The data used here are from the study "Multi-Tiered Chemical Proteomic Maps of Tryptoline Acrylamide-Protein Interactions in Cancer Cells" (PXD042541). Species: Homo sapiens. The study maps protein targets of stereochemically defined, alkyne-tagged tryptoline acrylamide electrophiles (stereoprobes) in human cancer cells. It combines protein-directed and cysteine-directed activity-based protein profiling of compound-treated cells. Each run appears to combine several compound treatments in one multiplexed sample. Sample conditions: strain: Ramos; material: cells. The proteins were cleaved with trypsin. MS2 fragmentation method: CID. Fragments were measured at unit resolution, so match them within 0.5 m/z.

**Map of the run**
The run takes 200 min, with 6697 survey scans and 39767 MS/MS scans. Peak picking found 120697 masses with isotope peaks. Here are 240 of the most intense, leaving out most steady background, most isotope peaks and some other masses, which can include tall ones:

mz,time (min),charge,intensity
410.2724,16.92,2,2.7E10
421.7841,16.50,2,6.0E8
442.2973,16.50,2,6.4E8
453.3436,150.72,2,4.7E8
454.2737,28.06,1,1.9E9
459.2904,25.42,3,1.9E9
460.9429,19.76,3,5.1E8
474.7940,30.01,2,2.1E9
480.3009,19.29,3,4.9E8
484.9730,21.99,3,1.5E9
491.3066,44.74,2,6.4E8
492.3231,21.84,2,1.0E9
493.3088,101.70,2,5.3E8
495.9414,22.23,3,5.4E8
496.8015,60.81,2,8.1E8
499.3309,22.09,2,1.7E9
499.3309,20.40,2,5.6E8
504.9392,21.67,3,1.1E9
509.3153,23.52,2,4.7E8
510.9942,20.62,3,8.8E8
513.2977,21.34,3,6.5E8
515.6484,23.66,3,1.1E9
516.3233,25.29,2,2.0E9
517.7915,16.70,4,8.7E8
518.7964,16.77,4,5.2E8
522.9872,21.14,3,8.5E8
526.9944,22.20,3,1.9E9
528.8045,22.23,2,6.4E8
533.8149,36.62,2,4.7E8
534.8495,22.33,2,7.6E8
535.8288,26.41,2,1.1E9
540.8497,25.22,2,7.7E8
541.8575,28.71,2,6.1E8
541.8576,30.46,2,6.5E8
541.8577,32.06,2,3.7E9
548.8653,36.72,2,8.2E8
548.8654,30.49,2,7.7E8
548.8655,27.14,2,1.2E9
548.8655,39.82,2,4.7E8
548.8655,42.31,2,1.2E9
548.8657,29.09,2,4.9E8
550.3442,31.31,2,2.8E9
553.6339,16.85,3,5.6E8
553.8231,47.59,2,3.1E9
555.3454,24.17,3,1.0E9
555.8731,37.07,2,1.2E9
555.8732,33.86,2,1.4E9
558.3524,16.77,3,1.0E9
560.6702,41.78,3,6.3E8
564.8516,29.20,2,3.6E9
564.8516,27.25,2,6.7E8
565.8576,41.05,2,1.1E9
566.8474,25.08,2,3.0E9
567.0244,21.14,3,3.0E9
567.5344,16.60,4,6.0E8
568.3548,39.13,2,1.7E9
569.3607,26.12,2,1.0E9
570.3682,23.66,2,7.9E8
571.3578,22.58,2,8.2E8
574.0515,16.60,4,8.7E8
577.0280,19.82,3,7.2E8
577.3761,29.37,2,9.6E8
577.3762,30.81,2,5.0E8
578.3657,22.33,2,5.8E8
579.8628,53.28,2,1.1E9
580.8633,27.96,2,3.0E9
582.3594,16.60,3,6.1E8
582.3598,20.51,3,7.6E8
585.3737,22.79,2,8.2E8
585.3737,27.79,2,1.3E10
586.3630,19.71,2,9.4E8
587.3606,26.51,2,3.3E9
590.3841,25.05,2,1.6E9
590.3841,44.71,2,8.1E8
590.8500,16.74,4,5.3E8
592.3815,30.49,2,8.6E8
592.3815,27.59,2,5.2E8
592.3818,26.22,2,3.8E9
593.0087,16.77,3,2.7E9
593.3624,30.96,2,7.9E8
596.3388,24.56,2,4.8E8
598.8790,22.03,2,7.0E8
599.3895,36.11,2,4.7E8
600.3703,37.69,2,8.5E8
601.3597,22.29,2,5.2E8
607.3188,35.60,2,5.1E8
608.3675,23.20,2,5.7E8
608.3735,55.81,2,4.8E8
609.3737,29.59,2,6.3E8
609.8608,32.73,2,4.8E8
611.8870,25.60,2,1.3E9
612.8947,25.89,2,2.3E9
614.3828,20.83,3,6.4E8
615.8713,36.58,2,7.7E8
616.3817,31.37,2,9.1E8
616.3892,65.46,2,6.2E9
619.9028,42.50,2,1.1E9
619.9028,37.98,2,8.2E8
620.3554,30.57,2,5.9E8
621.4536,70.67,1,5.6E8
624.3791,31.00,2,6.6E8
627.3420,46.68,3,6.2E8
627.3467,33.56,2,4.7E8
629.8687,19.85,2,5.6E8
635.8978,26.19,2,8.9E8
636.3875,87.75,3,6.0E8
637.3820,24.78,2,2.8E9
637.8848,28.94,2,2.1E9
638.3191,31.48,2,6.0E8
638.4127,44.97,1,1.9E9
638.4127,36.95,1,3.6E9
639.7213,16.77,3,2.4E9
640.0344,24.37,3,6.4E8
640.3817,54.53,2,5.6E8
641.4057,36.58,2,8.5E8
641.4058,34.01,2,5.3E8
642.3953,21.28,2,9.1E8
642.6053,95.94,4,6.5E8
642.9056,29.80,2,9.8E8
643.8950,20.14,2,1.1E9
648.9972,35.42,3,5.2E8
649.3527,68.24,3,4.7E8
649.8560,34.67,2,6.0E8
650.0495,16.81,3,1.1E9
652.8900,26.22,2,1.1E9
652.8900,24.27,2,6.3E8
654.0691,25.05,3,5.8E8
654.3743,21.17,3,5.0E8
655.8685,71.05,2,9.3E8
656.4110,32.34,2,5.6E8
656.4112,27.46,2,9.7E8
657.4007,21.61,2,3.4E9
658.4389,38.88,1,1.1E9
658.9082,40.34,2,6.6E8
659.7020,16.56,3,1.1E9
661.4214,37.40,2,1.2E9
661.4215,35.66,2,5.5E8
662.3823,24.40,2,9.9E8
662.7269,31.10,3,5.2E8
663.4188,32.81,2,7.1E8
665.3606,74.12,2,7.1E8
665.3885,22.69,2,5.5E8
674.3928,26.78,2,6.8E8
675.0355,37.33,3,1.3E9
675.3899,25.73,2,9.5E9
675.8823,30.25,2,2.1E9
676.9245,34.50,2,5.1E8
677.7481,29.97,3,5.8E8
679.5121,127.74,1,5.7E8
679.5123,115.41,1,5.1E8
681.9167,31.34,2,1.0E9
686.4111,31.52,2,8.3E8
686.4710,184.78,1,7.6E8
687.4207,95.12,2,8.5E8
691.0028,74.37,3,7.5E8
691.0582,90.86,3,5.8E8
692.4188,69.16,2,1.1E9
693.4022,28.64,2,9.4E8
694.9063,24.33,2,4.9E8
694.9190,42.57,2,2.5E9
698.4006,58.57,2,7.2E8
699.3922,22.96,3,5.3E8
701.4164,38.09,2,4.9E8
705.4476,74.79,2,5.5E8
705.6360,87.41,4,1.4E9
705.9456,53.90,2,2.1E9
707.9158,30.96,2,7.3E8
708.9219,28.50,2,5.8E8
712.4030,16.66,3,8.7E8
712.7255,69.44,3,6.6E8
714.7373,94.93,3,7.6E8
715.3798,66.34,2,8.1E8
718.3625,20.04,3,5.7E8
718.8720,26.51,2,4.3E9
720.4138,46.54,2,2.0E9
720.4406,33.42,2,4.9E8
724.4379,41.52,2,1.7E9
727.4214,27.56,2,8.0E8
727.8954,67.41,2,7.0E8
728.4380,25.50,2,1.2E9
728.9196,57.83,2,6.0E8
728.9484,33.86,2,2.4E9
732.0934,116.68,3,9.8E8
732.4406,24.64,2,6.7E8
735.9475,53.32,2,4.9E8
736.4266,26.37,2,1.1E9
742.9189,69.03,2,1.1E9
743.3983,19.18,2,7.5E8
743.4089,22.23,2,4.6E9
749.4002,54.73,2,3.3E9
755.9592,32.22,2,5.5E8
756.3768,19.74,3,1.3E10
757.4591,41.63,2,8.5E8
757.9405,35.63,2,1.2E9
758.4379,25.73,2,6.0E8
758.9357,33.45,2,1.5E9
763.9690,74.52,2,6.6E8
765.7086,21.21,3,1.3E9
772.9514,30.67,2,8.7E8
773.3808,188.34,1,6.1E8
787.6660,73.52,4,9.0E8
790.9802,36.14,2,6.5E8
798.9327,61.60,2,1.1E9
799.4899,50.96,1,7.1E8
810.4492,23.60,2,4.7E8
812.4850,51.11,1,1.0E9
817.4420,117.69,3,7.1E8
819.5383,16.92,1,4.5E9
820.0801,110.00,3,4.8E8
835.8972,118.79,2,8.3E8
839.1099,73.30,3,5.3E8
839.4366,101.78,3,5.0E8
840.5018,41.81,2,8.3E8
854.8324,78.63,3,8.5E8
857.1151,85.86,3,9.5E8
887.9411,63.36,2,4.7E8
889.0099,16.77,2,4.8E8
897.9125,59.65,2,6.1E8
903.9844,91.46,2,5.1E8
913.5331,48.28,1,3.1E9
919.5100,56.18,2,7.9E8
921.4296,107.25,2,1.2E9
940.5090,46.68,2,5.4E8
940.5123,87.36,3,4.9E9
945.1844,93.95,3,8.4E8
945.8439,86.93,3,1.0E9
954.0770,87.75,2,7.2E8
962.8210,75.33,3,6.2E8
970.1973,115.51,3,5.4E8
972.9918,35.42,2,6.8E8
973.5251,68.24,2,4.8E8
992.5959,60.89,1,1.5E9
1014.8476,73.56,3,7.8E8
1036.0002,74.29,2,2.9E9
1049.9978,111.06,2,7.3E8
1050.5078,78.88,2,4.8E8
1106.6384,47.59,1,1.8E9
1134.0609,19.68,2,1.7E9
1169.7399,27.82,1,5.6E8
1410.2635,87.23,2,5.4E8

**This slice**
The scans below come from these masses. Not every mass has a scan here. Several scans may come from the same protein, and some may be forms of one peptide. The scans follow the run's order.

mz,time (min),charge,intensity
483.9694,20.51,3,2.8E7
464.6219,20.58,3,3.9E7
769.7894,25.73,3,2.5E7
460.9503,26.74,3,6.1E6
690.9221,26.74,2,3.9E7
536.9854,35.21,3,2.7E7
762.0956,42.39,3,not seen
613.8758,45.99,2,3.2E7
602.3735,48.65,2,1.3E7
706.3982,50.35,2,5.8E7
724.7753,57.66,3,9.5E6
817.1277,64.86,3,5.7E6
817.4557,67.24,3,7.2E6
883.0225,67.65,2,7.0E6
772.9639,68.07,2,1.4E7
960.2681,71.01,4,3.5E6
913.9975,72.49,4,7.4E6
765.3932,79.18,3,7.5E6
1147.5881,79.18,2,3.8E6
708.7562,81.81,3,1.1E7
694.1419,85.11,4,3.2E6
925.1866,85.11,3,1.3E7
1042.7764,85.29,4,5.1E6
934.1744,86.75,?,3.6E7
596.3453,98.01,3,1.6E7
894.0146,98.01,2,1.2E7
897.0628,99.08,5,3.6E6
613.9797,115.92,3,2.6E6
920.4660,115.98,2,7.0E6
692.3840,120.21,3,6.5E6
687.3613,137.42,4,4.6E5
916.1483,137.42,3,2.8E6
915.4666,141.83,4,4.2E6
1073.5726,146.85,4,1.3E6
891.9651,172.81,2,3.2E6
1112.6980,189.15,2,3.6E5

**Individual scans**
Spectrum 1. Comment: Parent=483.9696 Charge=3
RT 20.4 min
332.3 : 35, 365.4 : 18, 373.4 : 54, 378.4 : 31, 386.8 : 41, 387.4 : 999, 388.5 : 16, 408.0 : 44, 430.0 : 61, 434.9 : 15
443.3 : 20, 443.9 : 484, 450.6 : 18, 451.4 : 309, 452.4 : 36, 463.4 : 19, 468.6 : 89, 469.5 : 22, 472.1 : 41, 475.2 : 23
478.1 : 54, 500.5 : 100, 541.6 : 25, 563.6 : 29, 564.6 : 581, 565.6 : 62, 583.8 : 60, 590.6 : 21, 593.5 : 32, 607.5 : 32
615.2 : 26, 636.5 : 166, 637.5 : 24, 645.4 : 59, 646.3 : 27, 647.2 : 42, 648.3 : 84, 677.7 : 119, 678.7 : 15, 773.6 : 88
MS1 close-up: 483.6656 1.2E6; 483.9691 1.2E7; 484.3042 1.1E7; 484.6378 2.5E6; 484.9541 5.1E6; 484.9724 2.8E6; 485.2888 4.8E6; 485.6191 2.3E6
Assignment: [TMTpro]-TTEHILK[TMTpro] (confident, 98%)
Source protein: Multiple C2 and transmembrane domain-containing protein 2 (MCTP2, Q6DN12)
Explained peaks: b4++ (387.4), y4++ (408.0), b5++ (443.9), y1 (451.4), y1 M+1 (452.4), b6++ (500.5), y2 (564.6), y2 M+1 (565.6), b3 (636.5), b3 M+1 (637.5), y3 (677.7), y3 M+1 (678.7), b4 (773.6)

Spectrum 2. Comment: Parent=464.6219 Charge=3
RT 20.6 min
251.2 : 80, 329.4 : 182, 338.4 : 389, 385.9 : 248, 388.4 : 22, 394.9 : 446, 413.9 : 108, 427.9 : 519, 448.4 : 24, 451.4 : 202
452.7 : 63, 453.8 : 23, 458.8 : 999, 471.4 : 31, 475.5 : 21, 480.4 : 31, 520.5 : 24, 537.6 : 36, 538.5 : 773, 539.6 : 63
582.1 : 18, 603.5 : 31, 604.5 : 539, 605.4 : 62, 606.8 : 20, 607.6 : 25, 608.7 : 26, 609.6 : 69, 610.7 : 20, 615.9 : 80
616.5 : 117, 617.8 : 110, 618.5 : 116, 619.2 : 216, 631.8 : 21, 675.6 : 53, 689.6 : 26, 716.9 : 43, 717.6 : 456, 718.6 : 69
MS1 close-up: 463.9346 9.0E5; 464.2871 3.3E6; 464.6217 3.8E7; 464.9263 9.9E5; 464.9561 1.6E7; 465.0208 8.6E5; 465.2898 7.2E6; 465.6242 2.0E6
Assignment: [TMTpro]-GLEIHSK[TMTpro] (confident, 99%)
Source protein: Trafficking protein particle complex subunit 9 (TRAPPC9, Q96Q05)
Explained peaks: y3++ (338.4), y4-H2O++ (385.9), y4++ (394.9), b5++ (427.9), y1 (451.4), parent-H2O+++ (458.8), b6++ (471.4), b2 (475.5), y2-H2O (520.5), y2 (538.5), y2 M+1 (539.6), b3 (604.5), b3 M+1 (605.4), y3 (675.6), b4 (717.6), b4 M+1 (718.6)

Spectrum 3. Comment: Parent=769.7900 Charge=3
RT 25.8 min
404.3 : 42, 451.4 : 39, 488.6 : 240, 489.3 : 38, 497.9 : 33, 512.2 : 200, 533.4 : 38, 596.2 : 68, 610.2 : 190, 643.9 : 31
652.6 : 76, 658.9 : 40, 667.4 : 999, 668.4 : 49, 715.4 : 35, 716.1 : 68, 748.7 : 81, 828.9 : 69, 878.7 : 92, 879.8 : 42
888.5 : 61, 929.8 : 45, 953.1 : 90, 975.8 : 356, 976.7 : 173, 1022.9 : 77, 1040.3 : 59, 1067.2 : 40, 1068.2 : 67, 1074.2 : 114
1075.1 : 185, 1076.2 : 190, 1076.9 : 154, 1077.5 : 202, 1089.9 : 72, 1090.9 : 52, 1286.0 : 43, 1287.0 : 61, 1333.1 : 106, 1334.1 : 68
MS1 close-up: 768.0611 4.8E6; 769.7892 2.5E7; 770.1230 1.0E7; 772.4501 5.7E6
Assignment: [TMTpro]-VEGK[TMTpro]PVNPPESNK[TMTpro] (confident, 99%)
Source protein: Trafficking protein particle complex subunit 9 (TRAPPC9, Q96Q05)
Explained peaks: y1 (451.4), y6++ (488.6), b4++ (512.2), b2 (533.4), b6++ (610.2), y3 (652.6), b7++ (667.4), b10++ (828.9), y5 (878.7), y5 M+1 (879.8), y11++ (888.5), y6 (975.8), y6 M+1 (976.7), b4 (1022.9), y7 (1089.9), y7 M+1 (1090.9), y9 (1286.0), b7 (1333.1), b7 M+1 (1334.1)

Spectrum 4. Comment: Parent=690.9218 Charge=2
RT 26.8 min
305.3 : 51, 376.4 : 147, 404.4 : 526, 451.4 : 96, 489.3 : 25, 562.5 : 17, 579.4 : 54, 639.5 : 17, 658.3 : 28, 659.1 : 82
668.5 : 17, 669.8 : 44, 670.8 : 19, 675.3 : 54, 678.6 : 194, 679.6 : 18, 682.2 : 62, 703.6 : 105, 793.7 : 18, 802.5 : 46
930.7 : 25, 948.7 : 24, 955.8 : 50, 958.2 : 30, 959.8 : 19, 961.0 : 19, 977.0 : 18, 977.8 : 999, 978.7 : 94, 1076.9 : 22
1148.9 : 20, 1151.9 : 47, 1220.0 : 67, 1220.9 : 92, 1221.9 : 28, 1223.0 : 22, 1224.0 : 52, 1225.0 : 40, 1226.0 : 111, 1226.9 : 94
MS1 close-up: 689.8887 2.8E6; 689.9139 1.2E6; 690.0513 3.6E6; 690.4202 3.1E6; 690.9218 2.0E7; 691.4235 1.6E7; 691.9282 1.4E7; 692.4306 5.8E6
Assignment: [TMTpro]-VPSDVQK[TMTpro] (confident, 99%)
Source protein: Multiple C2 and transmembrane domain-containing protein 2 (MCTP2, Q6DN12)
Explained peaks: a1 (376.4), b1 (404.4), y1 (451.4), y6++ (489.3), y2 (579.4), y3 (678.6), y3 M+1 (679.6), parent-H2O++ (682.2), b4 (703.6), b5 (802.5), b6 (930.7), y6 (977.8), y6 M+1 (978.7)

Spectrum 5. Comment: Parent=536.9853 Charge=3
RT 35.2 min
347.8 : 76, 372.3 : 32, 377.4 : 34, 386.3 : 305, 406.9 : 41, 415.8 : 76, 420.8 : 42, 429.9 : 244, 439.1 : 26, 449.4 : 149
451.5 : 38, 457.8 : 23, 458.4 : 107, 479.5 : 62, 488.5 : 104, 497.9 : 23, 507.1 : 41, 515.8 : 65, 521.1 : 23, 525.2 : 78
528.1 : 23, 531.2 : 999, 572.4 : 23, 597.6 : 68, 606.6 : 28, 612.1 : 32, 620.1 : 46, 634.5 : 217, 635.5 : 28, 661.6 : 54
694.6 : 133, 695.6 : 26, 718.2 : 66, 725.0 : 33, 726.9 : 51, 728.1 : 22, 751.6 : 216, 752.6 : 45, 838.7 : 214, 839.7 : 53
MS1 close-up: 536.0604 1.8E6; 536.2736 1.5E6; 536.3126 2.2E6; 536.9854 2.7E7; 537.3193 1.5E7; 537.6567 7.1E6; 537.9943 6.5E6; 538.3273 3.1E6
Assignment: [TMTpro]-LSEHSGPPIVIR (confident, 99%)
Source protein: Uncharacterized protein C15orf39 (C15orf39, Q6ZRI6)
Explained peaks: y6++ (347.8), b4++ (386.3), b5++ (429.9), b6-H2O++ (449.4), b6++ (458.4), y9++ (488.5), b7++ (507.1), parent-H2O+++ (531.2), y5 (597.6), b9++ (612.1), b3 (634.5), b3 M+1 (635.5), b10++ (661.6), y6 (694.6), y6 M+1 (695.6), b11++ (718.2), y7 (751.6), y7 M+1 (752.6), y8 (838.7), y8 M+1 (839.7)

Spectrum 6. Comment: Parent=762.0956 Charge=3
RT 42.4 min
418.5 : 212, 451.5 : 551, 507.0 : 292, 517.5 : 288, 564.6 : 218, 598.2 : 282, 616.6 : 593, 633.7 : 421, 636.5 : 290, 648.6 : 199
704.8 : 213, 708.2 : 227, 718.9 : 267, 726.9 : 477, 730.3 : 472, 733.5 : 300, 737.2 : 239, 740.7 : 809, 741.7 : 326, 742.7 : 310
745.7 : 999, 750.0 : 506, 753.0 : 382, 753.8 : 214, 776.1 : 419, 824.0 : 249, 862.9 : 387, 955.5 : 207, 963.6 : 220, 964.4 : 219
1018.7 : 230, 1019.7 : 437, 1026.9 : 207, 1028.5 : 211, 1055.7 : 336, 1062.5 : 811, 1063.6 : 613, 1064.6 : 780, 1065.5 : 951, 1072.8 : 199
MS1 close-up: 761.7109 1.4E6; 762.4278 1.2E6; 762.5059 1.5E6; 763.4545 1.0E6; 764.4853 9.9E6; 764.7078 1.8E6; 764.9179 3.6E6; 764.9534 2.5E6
Assignment: [TMTpro]-AYLMTEGSDEK[TMTpro]K[TMTpro] (probable, 90%)
Source protein: Mitofusin-1 (MFN1, Q8IWA4)
Explained peaks: y1 (451.5), y3++ or b6++ (507.0), y4++ (564.6), y6++ (636.5), y11++ (955.5)

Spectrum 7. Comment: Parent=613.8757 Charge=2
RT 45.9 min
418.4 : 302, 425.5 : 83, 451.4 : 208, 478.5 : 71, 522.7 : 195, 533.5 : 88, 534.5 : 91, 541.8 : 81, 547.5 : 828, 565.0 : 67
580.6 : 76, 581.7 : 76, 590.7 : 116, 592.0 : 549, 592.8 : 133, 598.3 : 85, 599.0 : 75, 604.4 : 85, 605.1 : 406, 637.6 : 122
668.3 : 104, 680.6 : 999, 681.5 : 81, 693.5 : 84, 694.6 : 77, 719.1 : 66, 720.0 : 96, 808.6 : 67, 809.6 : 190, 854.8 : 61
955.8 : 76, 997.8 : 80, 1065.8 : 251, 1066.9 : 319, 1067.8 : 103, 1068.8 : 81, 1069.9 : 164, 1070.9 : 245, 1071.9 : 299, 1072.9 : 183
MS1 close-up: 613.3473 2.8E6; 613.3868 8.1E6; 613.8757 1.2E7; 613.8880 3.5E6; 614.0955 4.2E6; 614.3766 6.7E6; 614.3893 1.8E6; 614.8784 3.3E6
Assignment: [TMTpro]-LEPPLTPR (probable, 95%)
Source protein: Uncharacterized protein C15orf39 (C15orf39, Q6ZRI6)
Explained peaks: b1 (418.4), b2 (547.5), parent-H2O++ (605.1), y6 (680.6), y6 M+1 (681.5), y7 (809.6), b5 (854.8), b6 (955.8)

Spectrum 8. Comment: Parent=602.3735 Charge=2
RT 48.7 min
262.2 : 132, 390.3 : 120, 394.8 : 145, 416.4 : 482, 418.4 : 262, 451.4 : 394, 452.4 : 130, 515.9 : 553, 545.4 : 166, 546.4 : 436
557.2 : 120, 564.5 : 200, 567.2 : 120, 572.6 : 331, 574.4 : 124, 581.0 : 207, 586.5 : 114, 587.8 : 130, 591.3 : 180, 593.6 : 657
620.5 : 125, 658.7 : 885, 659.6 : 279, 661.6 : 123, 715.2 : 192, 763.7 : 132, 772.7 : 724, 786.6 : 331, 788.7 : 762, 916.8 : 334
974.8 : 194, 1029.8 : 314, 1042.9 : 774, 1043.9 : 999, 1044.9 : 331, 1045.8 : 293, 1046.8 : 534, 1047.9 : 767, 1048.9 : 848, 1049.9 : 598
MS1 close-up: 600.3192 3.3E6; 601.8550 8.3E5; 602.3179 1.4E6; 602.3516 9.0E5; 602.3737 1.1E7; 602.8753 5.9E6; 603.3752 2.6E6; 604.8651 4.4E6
Assignment: [TMTpro]-LQLEQLR (possible, 50%); [TMTpro]-IQIEQIR (possible, 50%)
Source protein: Inositol 1,4,5-trisphosphate receptor-interacting protein (ITPRIP, Q8IWB1) (or a close relative)
Explained peaks, taking the likeliest candidate: a1 (390.3), y3 (416.4), b1 (418.4), y4 (545.4), b2 (546.4), parent-H2O++ (593.6), y5 (658.7), y6 (786.6), b4 (788.7), b5 (916.8), b6 (1029.8)

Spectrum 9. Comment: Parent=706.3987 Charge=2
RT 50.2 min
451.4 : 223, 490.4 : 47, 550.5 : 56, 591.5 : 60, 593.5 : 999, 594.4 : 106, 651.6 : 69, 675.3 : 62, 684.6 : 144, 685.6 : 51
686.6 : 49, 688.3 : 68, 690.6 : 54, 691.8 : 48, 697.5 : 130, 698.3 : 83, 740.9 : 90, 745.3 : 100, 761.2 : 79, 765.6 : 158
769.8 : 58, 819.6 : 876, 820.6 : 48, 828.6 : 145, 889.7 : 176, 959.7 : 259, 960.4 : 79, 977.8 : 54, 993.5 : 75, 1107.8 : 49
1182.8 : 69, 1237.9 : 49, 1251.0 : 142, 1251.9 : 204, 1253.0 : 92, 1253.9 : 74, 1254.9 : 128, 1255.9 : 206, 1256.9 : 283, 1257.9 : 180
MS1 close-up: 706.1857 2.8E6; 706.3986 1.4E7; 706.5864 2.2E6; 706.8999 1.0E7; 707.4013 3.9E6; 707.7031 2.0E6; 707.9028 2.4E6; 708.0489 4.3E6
Assignment: [TMTpro]-GQTLDGTFLR (probable, 95%)
Source protein: Uncharacterized protein C15orf39 (C15orf39, Q6ZRI6)
Explained peaks: b2 (490.4), b3 (591.5), y5 (593.5), y5 M+1 (594.4), parent-H2O++ (697.5), b5 (819.6), b5 M+1 (820.6), b7-H2O (959.7), b7-NH3 (960.4), b7 (977.8), b8-NH3 (1107.8)

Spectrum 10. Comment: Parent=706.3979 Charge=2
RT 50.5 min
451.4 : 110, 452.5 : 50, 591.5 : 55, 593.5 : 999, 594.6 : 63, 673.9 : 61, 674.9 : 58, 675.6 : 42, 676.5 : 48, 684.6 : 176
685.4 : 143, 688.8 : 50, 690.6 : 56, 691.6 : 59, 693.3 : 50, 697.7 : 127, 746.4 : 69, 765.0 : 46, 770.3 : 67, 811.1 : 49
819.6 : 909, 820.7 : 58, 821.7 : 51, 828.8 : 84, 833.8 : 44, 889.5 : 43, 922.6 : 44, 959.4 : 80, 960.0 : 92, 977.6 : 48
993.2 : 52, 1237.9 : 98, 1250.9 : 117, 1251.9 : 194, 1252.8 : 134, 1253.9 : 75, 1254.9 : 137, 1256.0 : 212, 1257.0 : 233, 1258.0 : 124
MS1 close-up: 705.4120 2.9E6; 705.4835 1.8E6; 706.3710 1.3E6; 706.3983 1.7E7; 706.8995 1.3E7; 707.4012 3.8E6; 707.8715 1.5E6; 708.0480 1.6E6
The same precursor as scan 9 and at about the same time. Recurring here: scan 9's b3, b5, b7 and y5.
Assignment: [TMTpro]-GQTLDGTFLR (confident, 98%)
Source protein: Uncharacterized protein C15orf39 (C15orf39, Q6ZRI6)
Explained peaks: b3 (591.5), y5 (593.5), y5 M+1 (594.6), a4 (676.5), y6-H2O (690.6), parent-H2O++ (697.7), b5 (819.6), b5 M+1 (820.7), y8 (922.6), b7 (977.6), b9 (1237.9)

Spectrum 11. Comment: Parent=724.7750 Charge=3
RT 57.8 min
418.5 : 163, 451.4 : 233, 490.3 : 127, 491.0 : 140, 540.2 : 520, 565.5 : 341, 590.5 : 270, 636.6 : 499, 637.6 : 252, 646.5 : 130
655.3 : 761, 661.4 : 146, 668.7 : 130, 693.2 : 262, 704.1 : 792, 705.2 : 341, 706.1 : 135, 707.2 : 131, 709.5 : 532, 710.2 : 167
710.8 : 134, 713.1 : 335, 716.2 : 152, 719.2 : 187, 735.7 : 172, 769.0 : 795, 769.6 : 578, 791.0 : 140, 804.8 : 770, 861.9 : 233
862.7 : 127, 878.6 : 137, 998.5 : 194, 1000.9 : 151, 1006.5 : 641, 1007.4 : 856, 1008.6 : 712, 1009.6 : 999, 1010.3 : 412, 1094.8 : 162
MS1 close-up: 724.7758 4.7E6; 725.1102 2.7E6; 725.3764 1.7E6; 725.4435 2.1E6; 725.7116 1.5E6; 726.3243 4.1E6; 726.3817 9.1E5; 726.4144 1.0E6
Assignment: [TMTpro]-IK[TMTpro]EVTEEVANK[TMTpro] (confident, 99%)
Source protein: Mitofusin-1 (MFN1, Q8IWA4)
Explained peaks: b1 (418.5), y1 (451.4), b3++ (490.3), b4++ (540.2), y2 (565.5), b5++ (590.5), y3 (636.6), y3 M+1 (637.6), b6++ (655.3), b7-H2O++ (710.8), parent-H2O+++ (719.2), y4 (735.7), b8++ (769.0), b9++ (804.8), b10++ (861.9), y7 (1094.8)

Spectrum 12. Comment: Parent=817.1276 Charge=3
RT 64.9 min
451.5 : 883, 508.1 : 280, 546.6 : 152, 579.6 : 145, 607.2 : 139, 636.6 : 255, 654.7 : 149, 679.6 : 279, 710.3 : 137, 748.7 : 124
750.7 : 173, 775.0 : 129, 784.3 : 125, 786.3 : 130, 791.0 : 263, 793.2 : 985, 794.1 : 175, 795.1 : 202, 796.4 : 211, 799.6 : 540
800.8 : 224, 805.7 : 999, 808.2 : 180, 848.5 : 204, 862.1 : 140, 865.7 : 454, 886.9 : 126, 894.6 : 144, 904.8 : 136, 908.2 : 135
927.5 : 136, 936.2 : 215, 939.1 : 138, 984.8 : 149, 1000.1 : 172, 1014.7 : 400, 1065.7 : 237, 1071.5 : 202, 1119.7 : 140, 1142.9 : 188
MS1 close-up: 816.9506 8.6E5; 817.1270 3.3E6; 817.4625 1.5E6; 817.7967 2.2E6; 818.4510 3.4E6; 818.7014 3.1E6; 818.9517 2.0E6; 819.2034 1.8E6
Assignment: [TMTpro]-VAAQNLIQNTNIDNGQK[TMTpro] (confident, 99%)
Source protein: Mediator of RNA polymerase II transcription subunit 29 (MED29, Q9NX70)
Explained peaks: y1 (451.5), b3 (546.6), y2 (579.6), y3 (636.6), y9++ (654.7), b10++ (679.6), y4 (750.7), y11++ (775.0), b12-H2O++ (784.3), b12++ (793.2), y5 (865.7), b15++ (936.2), b7 or y16-H2O++ (1014.7), b8 (1142.9)

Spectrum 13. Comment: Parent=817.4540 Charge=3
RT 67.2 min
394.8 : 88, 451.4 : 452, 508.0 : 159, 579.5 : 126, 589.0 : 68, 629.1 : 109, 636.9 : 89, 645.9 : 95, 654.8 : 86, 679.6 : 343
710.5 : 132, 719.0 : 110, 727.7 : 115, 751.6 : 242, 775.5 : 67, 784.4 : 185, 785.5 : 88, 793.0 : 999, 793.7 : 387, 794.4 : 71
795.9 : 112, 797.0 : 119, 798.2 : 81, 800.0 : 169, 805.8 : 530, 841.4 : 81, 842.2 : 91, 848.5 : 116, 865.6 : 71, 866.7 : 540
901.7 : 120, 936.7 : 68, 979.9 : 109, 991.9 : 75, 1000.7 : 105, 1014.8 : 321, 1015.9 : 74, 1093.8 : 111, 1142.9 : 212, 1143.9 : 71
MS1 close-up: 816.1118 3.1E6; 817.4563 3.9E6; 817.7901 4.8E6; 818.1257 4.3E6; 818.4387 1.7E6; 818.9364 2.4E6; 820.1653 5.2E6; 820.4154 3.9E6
Compared with scan 12, this peptide measures about 0.98 Da heavier. Recurring here: scan 12's b8, b10++, b12++, y1, y2 and y9++.
Assignment: [TMTpro]-VAAQNLIQNTNIDN[Deamidated]GQK[TMTpro] (probable, 90%)
Source protein: Mediator of RNA polymerase II transcription subunit 29 (MED29, Q9NX70)
Explained peaks: y1 (451.4), b7++ (508.0), y2 (579.5), y8-H2O++ (589.0), b9++ (629.1), y9++ (654.8), b10++ (679.6), y10++ (719.0), b11-H2O++ (727.7), y4 (751.6), y11++ (775.5), b12-H2O++ (784.4), b12++ (793.0), y5 (866.7), b6 (901.7), b15++ (936.7), y6 or y15-H2O++ (979.9), b16-H2O++ (991.9), b16++ (1000.7), b7 (1014.8), b7 M+1 (1015.9), y7 (1093.8), b8 (1142.9), b8 M+1 (1143.9)

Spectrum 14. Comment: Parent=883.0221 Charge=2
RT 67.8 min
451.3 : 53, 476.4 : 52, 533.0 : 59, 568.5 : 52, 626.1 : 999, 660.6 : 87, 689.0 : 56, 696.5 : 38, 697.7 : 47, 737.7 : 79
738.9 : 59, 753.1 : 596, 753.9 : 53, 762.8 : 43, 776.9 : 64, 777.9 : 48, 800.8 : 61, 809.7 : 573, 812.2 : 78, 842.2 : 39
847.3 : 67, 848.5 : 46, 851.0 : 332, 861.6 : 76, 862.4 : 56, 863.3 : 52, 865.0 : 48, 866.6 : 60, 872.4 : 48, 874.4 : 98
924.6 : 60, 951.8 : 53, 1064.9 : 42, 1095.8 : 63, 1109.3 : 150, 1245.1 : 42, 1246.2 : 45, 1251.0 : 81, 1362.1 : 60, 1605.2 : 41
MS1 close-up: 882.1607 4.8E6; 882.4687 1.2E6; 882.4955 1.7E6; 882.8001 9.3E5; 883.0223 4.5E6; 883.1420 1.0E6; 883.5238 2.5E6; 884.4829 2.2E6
Assignment: unassigned

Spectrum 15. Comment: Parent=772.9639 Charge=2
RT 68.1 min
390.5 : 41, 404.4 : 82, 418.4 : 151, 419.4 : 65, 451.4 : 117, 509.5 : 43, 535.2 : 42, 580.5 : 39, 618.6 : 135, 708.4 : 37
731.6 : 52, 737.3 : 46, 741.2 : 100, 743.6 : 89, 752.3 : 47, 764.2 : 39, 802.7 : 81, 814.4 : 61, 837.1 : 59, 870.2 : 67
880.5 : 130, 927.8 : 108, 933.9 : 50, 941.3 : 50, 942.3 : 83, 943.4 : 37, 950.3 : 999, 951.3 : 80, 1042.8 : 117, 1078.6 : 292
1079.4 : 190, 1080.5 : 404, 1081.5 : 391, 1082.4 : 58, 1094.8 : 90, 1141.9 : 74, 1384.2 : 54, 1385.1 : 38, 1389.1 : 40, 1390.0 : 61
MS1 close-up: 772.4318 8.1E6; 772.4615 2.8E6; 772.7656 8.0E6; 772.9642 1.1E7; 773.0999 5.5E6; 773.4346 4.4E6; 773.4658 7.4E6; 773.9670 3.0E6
Assignment: [TMTpro]-VVDLAYEK[TMTpro] (confident, 99%)
Source protein: Protein phosphatase 1 regulatory subunit 3E (PPP1R3E, Q9H7J1)
Explained peaks: b1 (404.4), y1 (451.4), y2 (580.5), b3 (618.6), b4 (731.6), y3 (743.6), parent-H2O++ (764.2), b5 (802.7), y5 (927.8), y6 (1042.8), b7 (1094.8), y7 (1141.9)

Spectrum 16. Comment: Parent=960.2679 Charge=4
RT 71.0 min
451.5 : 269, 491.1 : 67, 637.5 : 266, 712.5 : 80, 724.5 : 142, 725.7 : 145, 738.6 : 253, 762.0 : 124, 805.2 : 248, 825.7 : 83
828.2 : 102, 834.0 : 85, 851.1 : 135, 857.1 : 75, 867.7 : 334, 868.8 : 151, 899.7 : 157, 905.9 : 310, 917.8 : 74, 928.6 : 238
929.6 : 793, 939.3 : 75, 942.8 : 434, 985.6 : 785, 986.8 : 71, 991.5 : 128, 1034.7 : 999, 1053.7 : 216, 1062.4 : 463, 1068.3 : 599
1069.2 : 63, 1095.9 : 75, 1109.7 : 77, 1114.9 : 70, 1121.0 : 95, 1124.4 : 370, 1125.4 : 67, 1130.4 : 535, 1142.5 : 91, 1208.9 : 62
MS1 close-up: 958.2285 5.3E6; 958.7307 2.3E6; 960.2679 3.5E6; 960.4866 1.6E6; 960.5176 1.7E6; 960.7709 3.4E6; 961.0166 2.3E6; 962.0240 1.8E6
Assignment: [TMTpro]-QK[TMTpro]DNLELPSAEHQAIESSQASVETWK[TMTpro] (confident, 99%)
Source protein: Splicing factor ESS-2 homolog (ESS2, Q96DF8)
Explained peaks: y1 (451.5), b3++ (491.1), y2 (637.5), y16+++ (712.5), b14+++ (724.5), b7++ (725.7), y3 (738.6), b15+++ (762.0), b16+++ (805.2), b17+++ (834.0), y4 (867.7), y4 M+1 (868.8), b19+++ (905.9), b11++ (917.8), b20+++ (929.6), b22+++ (991.5), b23+++ (1034.7), y6 (1053.7), b15++ (1142.5)

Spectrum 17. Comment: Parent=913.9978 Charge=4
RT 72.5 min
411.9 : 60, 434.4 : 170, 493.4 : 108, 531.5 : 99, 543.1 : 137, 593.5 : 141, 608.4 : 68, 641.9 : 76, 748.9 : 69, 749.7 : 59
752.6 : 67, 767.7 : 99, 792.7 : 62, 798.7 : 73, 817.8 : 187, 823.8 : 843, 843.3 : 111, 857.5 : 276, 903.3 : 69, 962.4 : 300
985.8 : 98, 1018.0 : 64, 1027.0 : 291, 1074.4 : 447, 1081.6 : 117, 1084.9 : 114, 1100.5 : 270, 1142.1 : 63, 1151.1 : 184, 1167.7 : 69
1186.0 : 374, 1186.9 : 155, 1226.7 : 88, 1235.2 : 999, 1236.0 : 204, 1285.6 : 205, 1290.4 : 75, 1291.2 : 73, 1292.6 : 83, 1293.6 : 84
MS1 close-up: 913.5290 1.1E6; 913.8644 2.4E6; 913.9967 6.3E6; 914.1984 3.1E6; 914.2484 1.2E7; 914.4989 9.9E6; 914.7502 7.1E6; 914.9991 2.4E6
Assignment: [TMTpro]-EPPPPYVTPATFETPEVHAGTGVVGNK[TMTpro]PR (probable, 90%)
Source protein: Splicing factor ESS-2 homolog (ESS2, Q96DF8)
Explained peaks: b5++ (411.9), b1 (434.4), b2 (531.5), b7++ (543.1), b8++ (593.5), y15+++ (608.4), y19+++ (767.7), y13++ (798.7), y21+++ (823.8), y16++ (962.4), b6 (985.8), y17++ (1027.0), y28+++ (1074.4), b7 (1084.9), y18++ (1100.5), y19++ (1151.1), b8 (1186.0), b8 M+1 (1186.9), y22++ (1285.6)

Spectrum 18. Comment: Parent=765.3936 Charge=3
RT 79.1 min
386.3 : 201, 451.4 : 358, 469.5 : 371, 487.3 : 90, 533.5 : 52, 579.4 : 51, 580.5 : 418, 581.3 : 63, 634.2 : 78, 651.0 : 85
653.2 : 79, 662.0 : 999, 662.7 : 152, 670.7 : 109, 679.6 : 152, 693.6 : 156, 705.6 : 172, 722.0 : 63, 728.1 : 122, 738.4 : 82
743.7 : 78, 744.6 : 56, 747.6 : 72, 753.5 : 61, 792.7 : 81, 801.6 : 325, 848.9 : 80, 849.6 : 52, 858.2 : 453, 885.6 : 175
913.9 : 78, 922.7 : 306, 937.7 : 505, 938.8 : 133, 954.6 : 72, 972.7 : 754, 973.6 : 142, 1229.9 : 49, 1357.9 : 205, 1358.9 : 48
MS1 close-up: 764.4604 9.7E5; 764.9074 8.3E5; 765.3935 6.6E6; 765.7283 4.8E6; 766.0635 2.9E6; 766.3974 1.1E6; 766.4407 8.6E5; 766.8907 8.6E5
Assignment: [TMTpro]-DSSGSFSPC[Carbamidomethyl]QPFLEK[TMTpro] (confident, 99%)
Source protein: Uncharacterized protein C15orf39 (C15orf39, Q6ZRI6)
Explained peaks: y1 (451.4), y5++ (469.5), y6++ (533.5), y2 (580.5), y8-H2O++ (653.2), y8++ (662.0), b10-H2O++ (670.7), b10++ (679.6), y3 (693.6), y9++ (705.6), b11++ (728.1), b5 (738.4), b12-H2O++ (792.7), b12++ (801.6), b13++ (858.2), b6 (885.6), b14++ (922.7), y5 (937.7), y5 M+1 (938.8), b7-H2O (954.6), b7 (972.7), b7 M+1 (973.6), b10 (1357.9), b10 M+1 (1358.9)

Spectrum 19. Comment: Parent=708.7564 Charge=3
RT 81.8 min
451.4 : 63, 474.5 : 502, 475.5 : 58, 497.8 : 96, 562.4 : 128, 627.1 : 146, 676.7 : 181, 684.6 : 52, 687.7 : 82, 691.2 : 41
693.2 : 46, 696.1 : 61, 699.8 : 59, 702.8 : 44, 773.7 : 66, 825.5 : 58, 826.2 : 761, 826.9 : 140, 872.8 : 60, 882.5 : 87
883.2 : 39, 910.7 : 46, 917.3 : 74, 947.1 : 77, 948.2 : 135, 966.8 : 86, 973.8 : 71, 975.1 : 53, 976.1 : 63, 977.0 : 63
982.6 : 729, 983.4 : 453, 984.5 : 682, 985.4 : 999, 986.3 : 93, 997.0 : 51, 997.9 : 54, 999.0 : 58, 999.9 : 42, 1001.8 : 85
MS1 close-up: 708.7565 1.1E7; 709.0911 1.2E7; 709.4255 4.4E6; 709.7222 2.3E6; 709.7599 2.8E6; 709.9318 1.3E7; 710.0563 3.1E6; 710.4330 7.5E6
Assignment: [TMTpro]-GSLK[TMTpro]EEVALDLSVR (confident, 99%)
Source protein: Uncharacterized protein C15orf39 (C15orf39, Q6ZRI6)
Explained peaks: y4 (474.5), y4 M+1 (475.5), b4++ (497.8), b3 (562.4), b6++ (627.1), b7++ (676.7), y6-H2O (684.6), y7 (773.7), b10++ (826.2), y8 (872.8), y13++ (882.5), b13-H2O++ or a4 (966.8), y9 (1001.8)

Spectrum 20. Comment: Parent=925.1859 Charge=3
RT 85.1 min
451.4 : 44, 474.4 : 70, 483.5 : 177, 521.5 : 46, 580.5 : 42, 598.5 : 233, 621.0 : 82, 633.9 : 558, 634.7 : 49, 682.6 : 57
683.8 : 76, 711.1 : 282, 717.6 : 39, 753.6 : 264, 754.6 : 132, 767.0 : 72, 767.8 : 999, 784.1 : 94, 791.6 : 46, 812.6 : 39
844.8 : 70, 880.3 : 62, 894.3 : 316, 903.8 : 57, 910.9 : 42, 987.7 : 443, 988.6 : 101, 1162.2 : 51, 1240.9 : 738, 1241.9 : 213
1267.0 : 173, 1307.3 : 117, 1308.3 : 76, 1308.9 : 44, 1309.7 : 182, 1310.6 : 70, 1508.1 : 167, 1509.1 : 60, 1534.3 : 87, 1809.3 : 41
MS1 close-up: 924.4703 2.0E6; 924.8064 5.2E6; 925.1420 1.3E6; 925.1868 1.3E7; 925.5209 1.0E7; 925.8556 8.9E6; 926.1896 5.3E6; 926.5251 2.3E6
Assignment: [TMTpro]-K[TMTpro]IDTEAPGLPGVPVTTDAMPR (confident, 99%)
Source protein: Uncharacterized protein C15orf39 (C15orf39, Q6ZRI6)
Explained peaks: y4 (474.4), b3++ (483.5), b5++ (598.5), y12++ (621.0), b6++ (633.9), b7++ (682.6), b8++ (711.1), b9++ (767.8), y7 (791.6), b11++ (844.8), b12++ (894.3), y9 (987.7), y9 M+1 (988.6), y12 (1240.9), y12 M+1 (1241.9), b6 (1267.0), y15 (1508.1), y15 M+1 (1509.1), b9 (1534.3), y18 (1809.3)

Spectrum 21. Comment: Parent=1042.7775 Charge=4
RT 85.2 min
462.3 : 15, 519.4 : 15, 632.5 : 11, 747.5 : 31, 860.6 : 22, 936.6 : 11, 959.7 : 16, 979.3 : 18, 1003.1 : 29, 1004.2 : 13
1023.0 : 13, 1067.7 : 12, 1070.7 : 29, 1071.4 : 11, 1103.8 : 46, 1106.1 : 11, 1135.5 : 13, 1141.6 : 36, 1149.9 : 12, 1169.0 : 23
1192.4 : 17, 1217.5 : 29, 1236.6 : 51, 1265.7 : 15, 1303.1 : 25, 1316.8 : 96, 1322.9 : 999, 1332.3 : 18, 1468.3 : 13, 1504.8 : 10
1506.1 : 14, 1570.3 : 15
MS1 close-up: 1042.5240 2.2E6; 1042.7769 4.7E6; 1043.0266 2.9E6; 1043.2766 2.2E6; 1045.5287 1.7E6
Assignment: unassigned

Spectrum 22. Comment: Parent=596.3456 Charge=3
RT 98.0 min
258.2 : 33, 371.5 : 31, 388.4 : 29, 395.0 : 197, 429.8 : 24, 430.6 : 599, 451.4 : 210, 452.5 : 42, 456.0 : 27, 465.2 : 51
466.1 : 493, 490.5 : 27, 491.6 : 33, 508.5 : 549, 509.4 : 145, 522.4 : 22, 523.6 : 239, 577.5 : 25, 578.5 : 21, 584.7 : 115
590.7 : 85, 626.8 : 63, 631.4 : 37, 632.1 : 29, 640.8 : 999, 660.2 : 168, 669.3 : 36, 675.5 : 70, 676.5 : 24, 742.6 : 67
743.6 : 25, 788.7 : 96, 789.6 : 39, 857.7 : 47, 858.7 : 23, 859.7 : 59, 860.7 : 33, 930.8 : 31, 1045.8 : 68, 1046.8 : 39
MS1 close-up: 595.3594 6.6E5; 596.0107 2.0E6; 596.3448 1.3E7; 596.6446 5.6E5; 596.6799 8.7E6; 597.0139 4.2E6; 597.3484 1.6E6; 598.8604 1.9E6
Assignment: [TMTpro]-AADLLAADFSGK[TMTpro] (confident, 99%)
Source protein: Multiple C2 and transmembrane domain-containing protein 2 (MCTP2, Q6DN12)
Explained peaks: b5++ (395.0), b6++ (430.6), y1 (451.4), y1 M+1 (452.5), y6-H2O++ (456.0), b7++ (466.1), y2-H2O (490.5), y2 (508.5), y2 M+1 (509.4), b8++ (523.6), y3-H2O (577.5), parent-H2O+++ (590.7), b10-H2O++ (631.4), b10++ (640.8), b11-H2O++ (660.2), b4 (675.5), b4 M+1 (676.5), y4 (742.6), y4 M+1 (743.6), b5 (788.7), b5 M+1 (789.6), y5 (857.7), y5 M+1 (858.7), b6 (859.7), b6 M+1 (860.7), b7 (930.8), b8 (1045.8), b8 M+1 (1046.8)

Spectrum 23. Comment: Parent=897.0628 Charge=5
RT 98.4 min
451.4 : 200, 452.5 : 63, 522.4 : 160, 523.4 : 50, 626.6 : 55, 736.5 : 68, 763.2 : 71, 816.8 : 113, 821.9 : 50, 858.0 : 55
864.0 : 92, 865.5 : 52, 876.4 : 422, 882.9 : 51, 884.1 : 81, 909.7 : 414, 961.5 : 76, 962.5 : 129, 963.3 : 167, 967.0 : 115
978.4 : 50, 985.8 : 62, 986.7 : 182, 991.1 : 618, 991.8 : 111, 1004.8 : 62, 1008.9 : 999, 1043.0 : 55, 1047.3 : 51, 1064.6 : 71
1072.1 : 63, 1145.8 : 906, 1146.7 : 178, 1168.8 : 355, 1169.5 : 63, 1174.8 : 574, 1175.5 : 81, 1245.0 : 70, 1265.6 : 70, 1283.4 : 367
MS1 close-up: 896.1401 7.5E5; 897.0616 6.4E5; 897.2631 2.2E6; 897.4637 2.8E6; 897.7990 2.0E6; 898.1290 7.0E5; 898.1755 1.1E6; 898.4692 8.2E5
Assignment: no peptide assigned

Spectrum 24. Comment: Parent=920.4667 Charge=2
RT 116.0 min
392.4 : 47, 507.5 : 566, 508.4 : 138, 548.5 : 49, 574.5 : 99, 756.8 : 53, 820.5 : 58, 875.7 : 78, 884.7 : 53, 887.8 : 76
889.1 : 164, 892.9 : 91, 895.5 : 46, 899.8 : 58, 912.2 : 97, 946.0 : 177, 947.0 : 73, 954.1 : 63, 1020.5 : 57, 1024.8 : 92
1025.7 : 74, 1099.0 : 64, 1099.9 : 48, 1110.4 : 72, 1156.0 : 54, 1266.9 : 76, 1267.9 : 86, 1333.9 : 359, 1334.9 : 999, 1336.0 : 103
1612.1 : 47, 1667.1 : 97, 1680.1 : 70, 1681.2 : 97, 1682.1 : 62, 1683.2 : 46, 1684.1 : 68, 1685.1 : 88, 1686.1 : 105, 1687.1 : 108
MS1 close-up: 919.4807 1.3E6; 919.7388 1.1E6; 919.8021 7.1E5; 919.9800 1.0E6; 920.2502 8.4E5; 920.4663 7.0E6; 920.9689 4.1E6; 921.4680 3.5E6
Assignment: [TMTpro]-SDPFC[Carbamidomethyl]LLELGNDR (probable, 90%)
Source protein: Multiple C2 and transmembrane domain-containing protein 2 (MCTP2, Q6DN12)
Explained peaks: b1 (392.4), b2 (507.5), b2 M+1 (508.4), y5 (574.5), b6 (1024.8), b6 M+1 (1025.7), b8 (1266.9), y11 (1333.9)

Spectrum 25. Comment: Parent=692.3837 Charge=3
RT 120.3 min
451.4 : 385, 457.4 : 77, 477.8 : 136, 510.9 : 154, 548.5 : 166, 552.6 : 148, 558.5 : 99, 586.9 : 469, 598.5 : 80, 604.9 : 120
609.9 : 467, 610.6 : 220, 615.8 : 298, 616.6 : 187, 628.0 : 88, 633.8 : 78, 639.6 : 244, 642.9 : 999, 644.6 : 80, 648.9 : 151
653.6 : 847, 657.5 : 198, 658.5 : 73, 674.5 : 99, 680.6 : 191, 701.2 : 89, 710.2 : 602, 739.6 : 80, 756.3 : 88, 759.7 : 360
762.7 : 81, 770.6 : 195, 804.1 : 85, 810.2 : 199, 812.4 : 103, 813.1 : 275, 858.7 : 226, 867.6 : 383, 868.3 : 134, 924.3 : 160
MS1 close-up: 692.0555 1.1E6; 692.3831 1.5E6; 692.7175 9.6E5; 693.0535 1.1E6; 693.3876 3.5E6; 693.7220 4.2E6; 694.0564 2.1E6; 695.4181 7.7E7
Assignment: DLLDTVLPHLYNETK[TMTpro] (confident, 99%)
Source protein: Cullin-associated NEDD8-dissociated protein 1 (CAND1, Q86VP6)
Explained peaks: y1 (451.4), b4 (457.4), y2 (552.6), b5 (558.5), y8++ (653.6), b6 (657.5), b6 M+1 (658.5), y9++ (710.2), y10++ (759.7), b13++ (762.7), b7 (770.6), b14-H2O++ (804.1), y11++ (810.2), b14++ (813.1), b8 or y12++ (867.6), y13++ (924.3)

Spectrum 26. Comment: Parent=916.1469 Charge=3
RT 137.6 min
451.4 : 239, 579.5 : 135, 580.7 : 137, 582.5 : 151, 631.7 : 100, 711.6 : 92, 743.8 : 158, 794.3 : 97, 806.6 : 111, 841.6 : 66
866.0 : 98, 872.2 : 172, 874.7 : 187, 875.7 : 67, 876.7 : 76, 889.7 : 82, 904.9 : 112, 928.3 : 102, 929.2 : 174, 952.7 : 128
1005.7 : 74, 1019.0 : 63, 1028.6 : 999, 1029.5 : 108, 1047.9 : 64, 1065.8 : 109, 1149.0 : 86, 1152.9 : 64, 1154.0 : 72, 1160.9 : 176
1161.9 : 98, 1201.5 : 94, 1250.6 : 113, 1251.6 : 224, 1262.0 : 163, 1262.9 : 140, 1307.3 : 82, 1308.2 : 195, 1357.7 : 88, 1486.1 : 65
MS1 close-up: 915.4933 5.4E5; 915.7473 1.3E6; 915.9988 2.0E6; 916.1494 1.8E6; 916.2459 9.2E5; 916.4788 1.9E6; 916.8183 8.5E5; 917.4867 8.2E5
Assignment: [TMTpro]-WDEALQLTPNDATLYEMK[TMTpro] (confident, 99%)
Source protein: Tetratricopeptide repeat protein 33 (TTC33, Q6PID6)
Explained peaks: y1 (451.4), y7++ (580.7), y2 (582.5), b8++ (631.7), y3 (711.6), y10++ (743.8), y11++ (794.3), b4 (806.6), y12-H2O++ (841.6), y4 (874.7), y4 M+1 (875.7), b14-H2O++ (928.3), b15++ (1019.0), b6 (1047.9), b17++ (1149.0), b7 (1160.9), b7 M+1 (1161.9), b8 (1262.0), b8 M+1 (1262.9), y10 (1486.1)

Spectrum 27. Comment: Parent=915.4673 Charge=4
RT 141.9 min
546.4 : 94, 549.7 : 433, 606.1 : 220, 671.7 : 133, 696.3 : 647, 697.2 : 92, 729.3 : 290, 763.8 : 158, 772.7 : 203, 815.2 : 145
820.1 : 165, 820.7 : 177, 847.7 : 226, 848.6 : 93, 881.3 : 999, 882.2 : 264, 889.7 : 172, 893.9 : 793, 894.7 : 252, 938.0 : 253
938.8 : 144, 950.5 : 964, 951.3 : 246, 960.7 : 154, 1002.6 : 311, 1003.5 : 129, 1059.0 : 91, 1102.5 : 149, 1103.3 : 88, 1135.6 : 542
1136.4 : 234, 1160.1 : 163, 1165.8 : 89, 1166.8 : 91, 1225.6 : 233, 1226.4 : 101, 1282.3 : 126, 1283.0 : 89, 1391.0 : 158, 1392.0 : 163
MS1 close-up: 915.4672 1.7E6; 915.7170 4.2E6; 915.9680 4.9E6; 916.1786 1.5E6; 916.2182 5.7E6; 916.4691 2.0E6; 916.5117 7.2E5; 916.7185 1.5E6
Assignment: [TMTpro]-LAQDDLHIMDSLELPTGDPQYLTELAHYR (confident, 99%)
Source protein: Large ribosomal subunit protein uL4m (MRPL4, Q9BYD3)
Explained peaks: y4 (546.4), b7++ (549.7), b8++ (606.1), b9++ (671.7), y11++ (696.3), b10++ (729.3), b11++ (772.7), b5 (847.7), b5 M+1 (848.6), y15++ (881.3), y7 (889.7), b13++ (893.9), b14++ (950.5), b6 (960.7), y18++ (1059.0), y19++ (1102.5), b18++ (1135.6), y9 (1165.8), y11 (1391.0), y11 M+1 (1392.0)

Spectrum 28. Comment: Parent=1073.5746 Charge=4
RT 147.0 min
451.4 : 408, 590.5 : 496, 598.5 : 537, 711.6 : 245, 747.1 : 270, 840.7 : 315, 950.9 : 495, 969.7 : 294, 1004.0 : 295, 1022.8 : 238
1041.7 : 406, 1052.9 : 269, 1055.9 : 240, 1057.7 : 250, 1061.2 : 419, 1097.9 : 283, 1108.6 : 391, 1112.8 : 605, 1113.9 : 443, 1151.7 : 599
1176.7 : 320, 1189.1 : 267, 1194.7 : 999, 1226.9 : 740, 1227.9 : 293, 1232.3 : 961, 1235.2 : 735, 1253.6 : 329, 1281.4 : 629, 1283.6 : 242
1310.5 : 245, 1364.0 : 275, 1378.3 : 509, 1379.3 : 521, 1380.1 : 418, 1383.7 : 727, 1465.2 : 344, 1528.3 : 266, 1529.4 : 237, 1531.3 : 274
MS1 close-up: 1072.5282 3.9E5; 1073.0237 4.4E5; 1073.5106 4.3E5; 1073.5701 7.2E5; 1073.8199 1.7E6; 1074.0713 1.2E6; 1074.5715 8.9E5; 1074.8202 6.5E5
Assignment: [TMTpro]-AVN[Deamidated]GAENDPFVRPNLPQLLTLAEYHEQEEIFK[TMTpro] (possible, 50%); [TMTpro]-AVNGAENDPFVRPNLPQLLTLAEYHEQEEIFK[TMTpro] as its M+1 isotope (unlikely, 20%); something else (unlikely, 30%)
Source protein: Serine/threonine-protein kinase tousled-like 1 (TLK1, Q9UKI8), if the peptide is right
Explained peaks, taking the likeliest candidate: y1 (451.4), b3 (590.5), y2 (598.5), y3 (711.6), y4 (840.7), b15++ (950.9), y5 (969.7), b25+++ (1022.8), y6 (1097.9), b27+++ (1108.6), b28+++ (1151.7), b29+++ (1194.7), y7 or b20++ (1226.9), b30+++ (1232.3), y18++ (1253.6), b31+++ (1281.4), b21++ (1283.6), y19++ (1310.5), y8 (1364.0), b23++ (1383.7), b24++ (1465.2)

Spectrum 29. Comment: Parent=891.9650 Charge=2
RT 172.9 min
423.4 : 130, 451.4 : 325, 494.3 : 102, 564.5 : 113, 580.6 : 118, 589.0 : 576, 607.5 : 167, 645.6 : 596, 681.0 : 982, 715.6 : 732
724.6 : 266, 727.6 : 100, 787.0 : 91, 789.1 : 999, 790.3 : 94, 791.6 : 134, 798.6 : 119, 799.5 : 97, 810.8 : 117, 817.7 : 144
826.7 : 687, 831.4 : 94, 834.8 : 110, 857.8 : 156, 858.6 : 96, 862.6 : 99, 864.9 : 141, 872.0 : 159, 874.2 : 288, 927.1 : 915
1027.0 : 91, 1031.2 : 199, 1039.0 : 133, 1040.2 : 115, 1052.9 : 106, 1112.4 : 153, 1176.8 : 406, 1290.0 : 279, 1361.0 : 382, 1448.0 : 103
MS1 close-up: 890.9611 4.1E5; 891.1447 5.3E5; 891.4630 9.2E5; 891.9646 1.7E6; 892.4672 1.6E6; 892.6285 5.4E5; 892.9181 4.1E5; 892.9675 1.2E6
Assignment: [TMTpro]-GDADQASNILASFGL (confident, 99%)
Source protein: Matrin-3 (MATR3, P43243)
Explained peaks: y4 (423.4), y5 (494.3), y6 (607.5), b4-H2O (645.6), b5 (791.6), y8-NH3 (817.7), y8 (834.8), b6 (862.6), b9 (1176.8), b10 (1290.0), b11 (1361.0), b12 (1448.0)

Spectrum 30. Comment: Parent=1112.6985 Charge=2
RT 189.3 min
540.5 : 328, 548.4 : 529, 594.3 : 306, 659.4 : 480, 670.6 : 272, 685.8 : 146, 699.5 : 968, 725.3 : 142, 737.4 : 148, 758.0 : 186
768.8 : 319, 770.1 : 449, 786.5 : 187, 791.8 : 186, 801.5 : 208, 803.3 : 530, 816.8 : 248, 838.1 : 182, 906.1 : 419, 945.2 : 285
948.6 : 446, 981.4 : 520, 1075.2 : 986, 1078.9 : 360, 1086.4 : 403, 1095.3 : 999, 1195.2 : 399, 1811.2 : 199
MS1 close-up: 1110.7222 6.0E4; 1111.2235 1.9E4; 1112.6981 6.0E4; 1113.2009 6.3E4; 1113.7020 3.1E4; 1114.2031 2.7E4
Assignment: none found

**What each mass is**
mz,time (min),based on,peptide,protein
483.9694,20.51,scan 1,[TMTpro]-TTEHILK[TMTpro],MCTP2
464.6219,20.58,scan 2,[TMTpro]-GLEIHSK[TMTpro],TRAPPC9
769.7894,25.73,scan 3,[TMTpro]-VEGK[TMTpro]PVNPPESNK[TMTpro],TRAPPC9
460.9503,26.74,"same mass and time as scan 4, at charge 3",[TMTpro]-VPSDVQK[TMTpro],MCTP2
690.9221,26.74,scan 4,[TMTpro]-VPSDVQK[TMTpro],MCTP2
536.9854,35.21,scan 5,[TMTpro]-LSEHSGPPIVIR,C15orf39
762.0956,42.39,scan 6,[TMTpro]-AYLMTEGSDEK[TMTpro]K[TMTpro],MFN1
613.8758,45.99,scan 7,[TMTpro]-LEPPLTPR,C15orf39
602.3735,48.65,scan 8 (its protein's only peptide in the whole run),[TMTpro]-LQLEQLR (I or L uncertain),ITPRIP (or a close relative) (rests on one peptide)
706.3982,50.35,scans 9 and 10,[TMTpro]-GQTLDGTFLR,C15orf39
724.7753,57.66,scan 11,[TMTpro]-IK[TMTpro]EVTEEVANK[TMTpro],MFN1
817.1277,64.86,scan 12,[TMTpro]-VAAQNLIQNTNIDNGQK[TMTpro],MED29
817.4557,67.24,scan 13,[TMTpro]-VAAQNLIQNTNIDN[Deamidated]GQK[TMTpro],MED29
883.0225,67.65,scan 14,unassigned,-
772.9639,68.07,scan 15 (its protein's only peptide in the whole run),[TMTpro]-VVDLAYEK[TMTpro],PPP1R3E (rests on one peptide)
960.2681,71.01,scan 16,[TMTpro]-QK[TMTpro]DNLELPSAEHQAIESSQASVETWK[TMTpro],ESS2
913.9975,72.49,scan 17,[TMTpro]-EPPPPYVTPATFETPEVHAGTGVVGNK[TMTpro]PR,ESS2
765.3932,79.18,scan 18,[TMTpro]-DSSGSFSPC[Carbamidomethyl]QPFLEK[TMTpro],C15orf39
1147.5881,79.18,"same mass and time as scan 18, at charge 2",[TMTpro]-DSSGSFSPC[Carbamidomethyl]QPFLEK[TMTpro],C15orf39
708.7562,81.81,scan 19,[TMTpro]-GSLK[TMTpro]EEVALDLSVR,C15orf39
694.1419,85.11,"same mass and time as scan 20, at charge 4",[TMTpro]-K[TMTpro]IDTEAPGLPGVPVTTDAMPR,C15orf39
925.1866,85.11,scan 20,[TMTpro]-K[TMTpro]IDTEAPGLPGVPVTTDAMPR,C15orf39
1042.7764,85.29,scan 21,unassigned,-
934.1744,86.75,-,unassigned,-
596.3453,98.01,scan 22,[TMTpro]-AADLLAADFSGK[TMTpro],MCTP2
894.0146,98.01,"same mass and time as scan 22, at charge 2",[TMTpro]-AADLLAADFSGK[TMTpro],MCTP2
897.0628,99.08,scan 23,unassigned,-
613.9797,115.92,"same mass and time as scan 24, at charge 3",[TMTpro]-SDPFC[Carbamidomethyl]LLELGNDR,MCTP2
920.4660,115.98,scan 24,[TMTpro]-SDPFC[Carbamidomethyl]LLELGNDR,MCTP2
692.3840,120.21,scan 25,DLLDTVLPHLYNETK[TMTpro],CAND1
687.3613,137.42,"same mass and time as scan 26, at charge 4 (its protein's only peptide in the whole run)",[TMTpro]-WDEALQLTPNDATLYEMK[TMTpro],TTC33 (rests on one peptide)
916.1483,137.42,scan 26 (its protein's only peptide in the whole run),[TMTpro]-WDEALQLTPNDATLYEMK[TMTpro],TTC33 (rests on one peptide)
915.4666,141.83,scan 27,[TMTpro]-LAQDDLHIMDSLELPTGDPQYLTELAHYR,MRPL4
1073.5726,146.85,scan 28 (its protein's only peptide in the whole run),[TMTpro]-AVN[Deamidated]GAENDPFVRPNLPQLLTLAEYHEQEEIFK[TMTpro] (uncertain),"TLK1, if the peptide is right (rests on one peptide)"
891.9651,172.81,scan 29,[TMTpro]-GDADQASNILASFGL,MATR3
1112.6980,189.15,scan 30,unassigned,-

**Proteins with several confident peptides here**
- Scans 1, 4, 22 and 24: 4 peptides of Multiple C2 and transmembrane domain-containing protein 2 (MCTP2, Q6DN12). These scans cover residues 287-293, 518-542 and 850-856 of its 878 residues.
- Scans 2 and 3: 2 peptides of Trafficking protein particle complex subunit 9 (TRAPPC9, Q96Q05). These scans cover residues 832-844 and 975-981 of its 1148 residues.
- Scans 5, 7, 9, 10, 18, 19 and 20: 6 peptides of Uncharacterized protein C15orf39 (C15orf39, Q6ZRI6). These scans cover residues 183-192, 202-216, 359-366, 454-465, 566-579 and 620-640 of its 1047 residues.
- Scans 6 and 11: 2 peptides of Mitofusin-1 (MFN1, Q8IWA4). These scans cover residues 123-134 and 398-408 of its 741 residues.
- Scans 16 and 17: 2 peptides of Splicing factor ESS-2 homolog (ESS2, Q96DF8). These scans cover residues 97-125 and 192-217 of its 476 residues.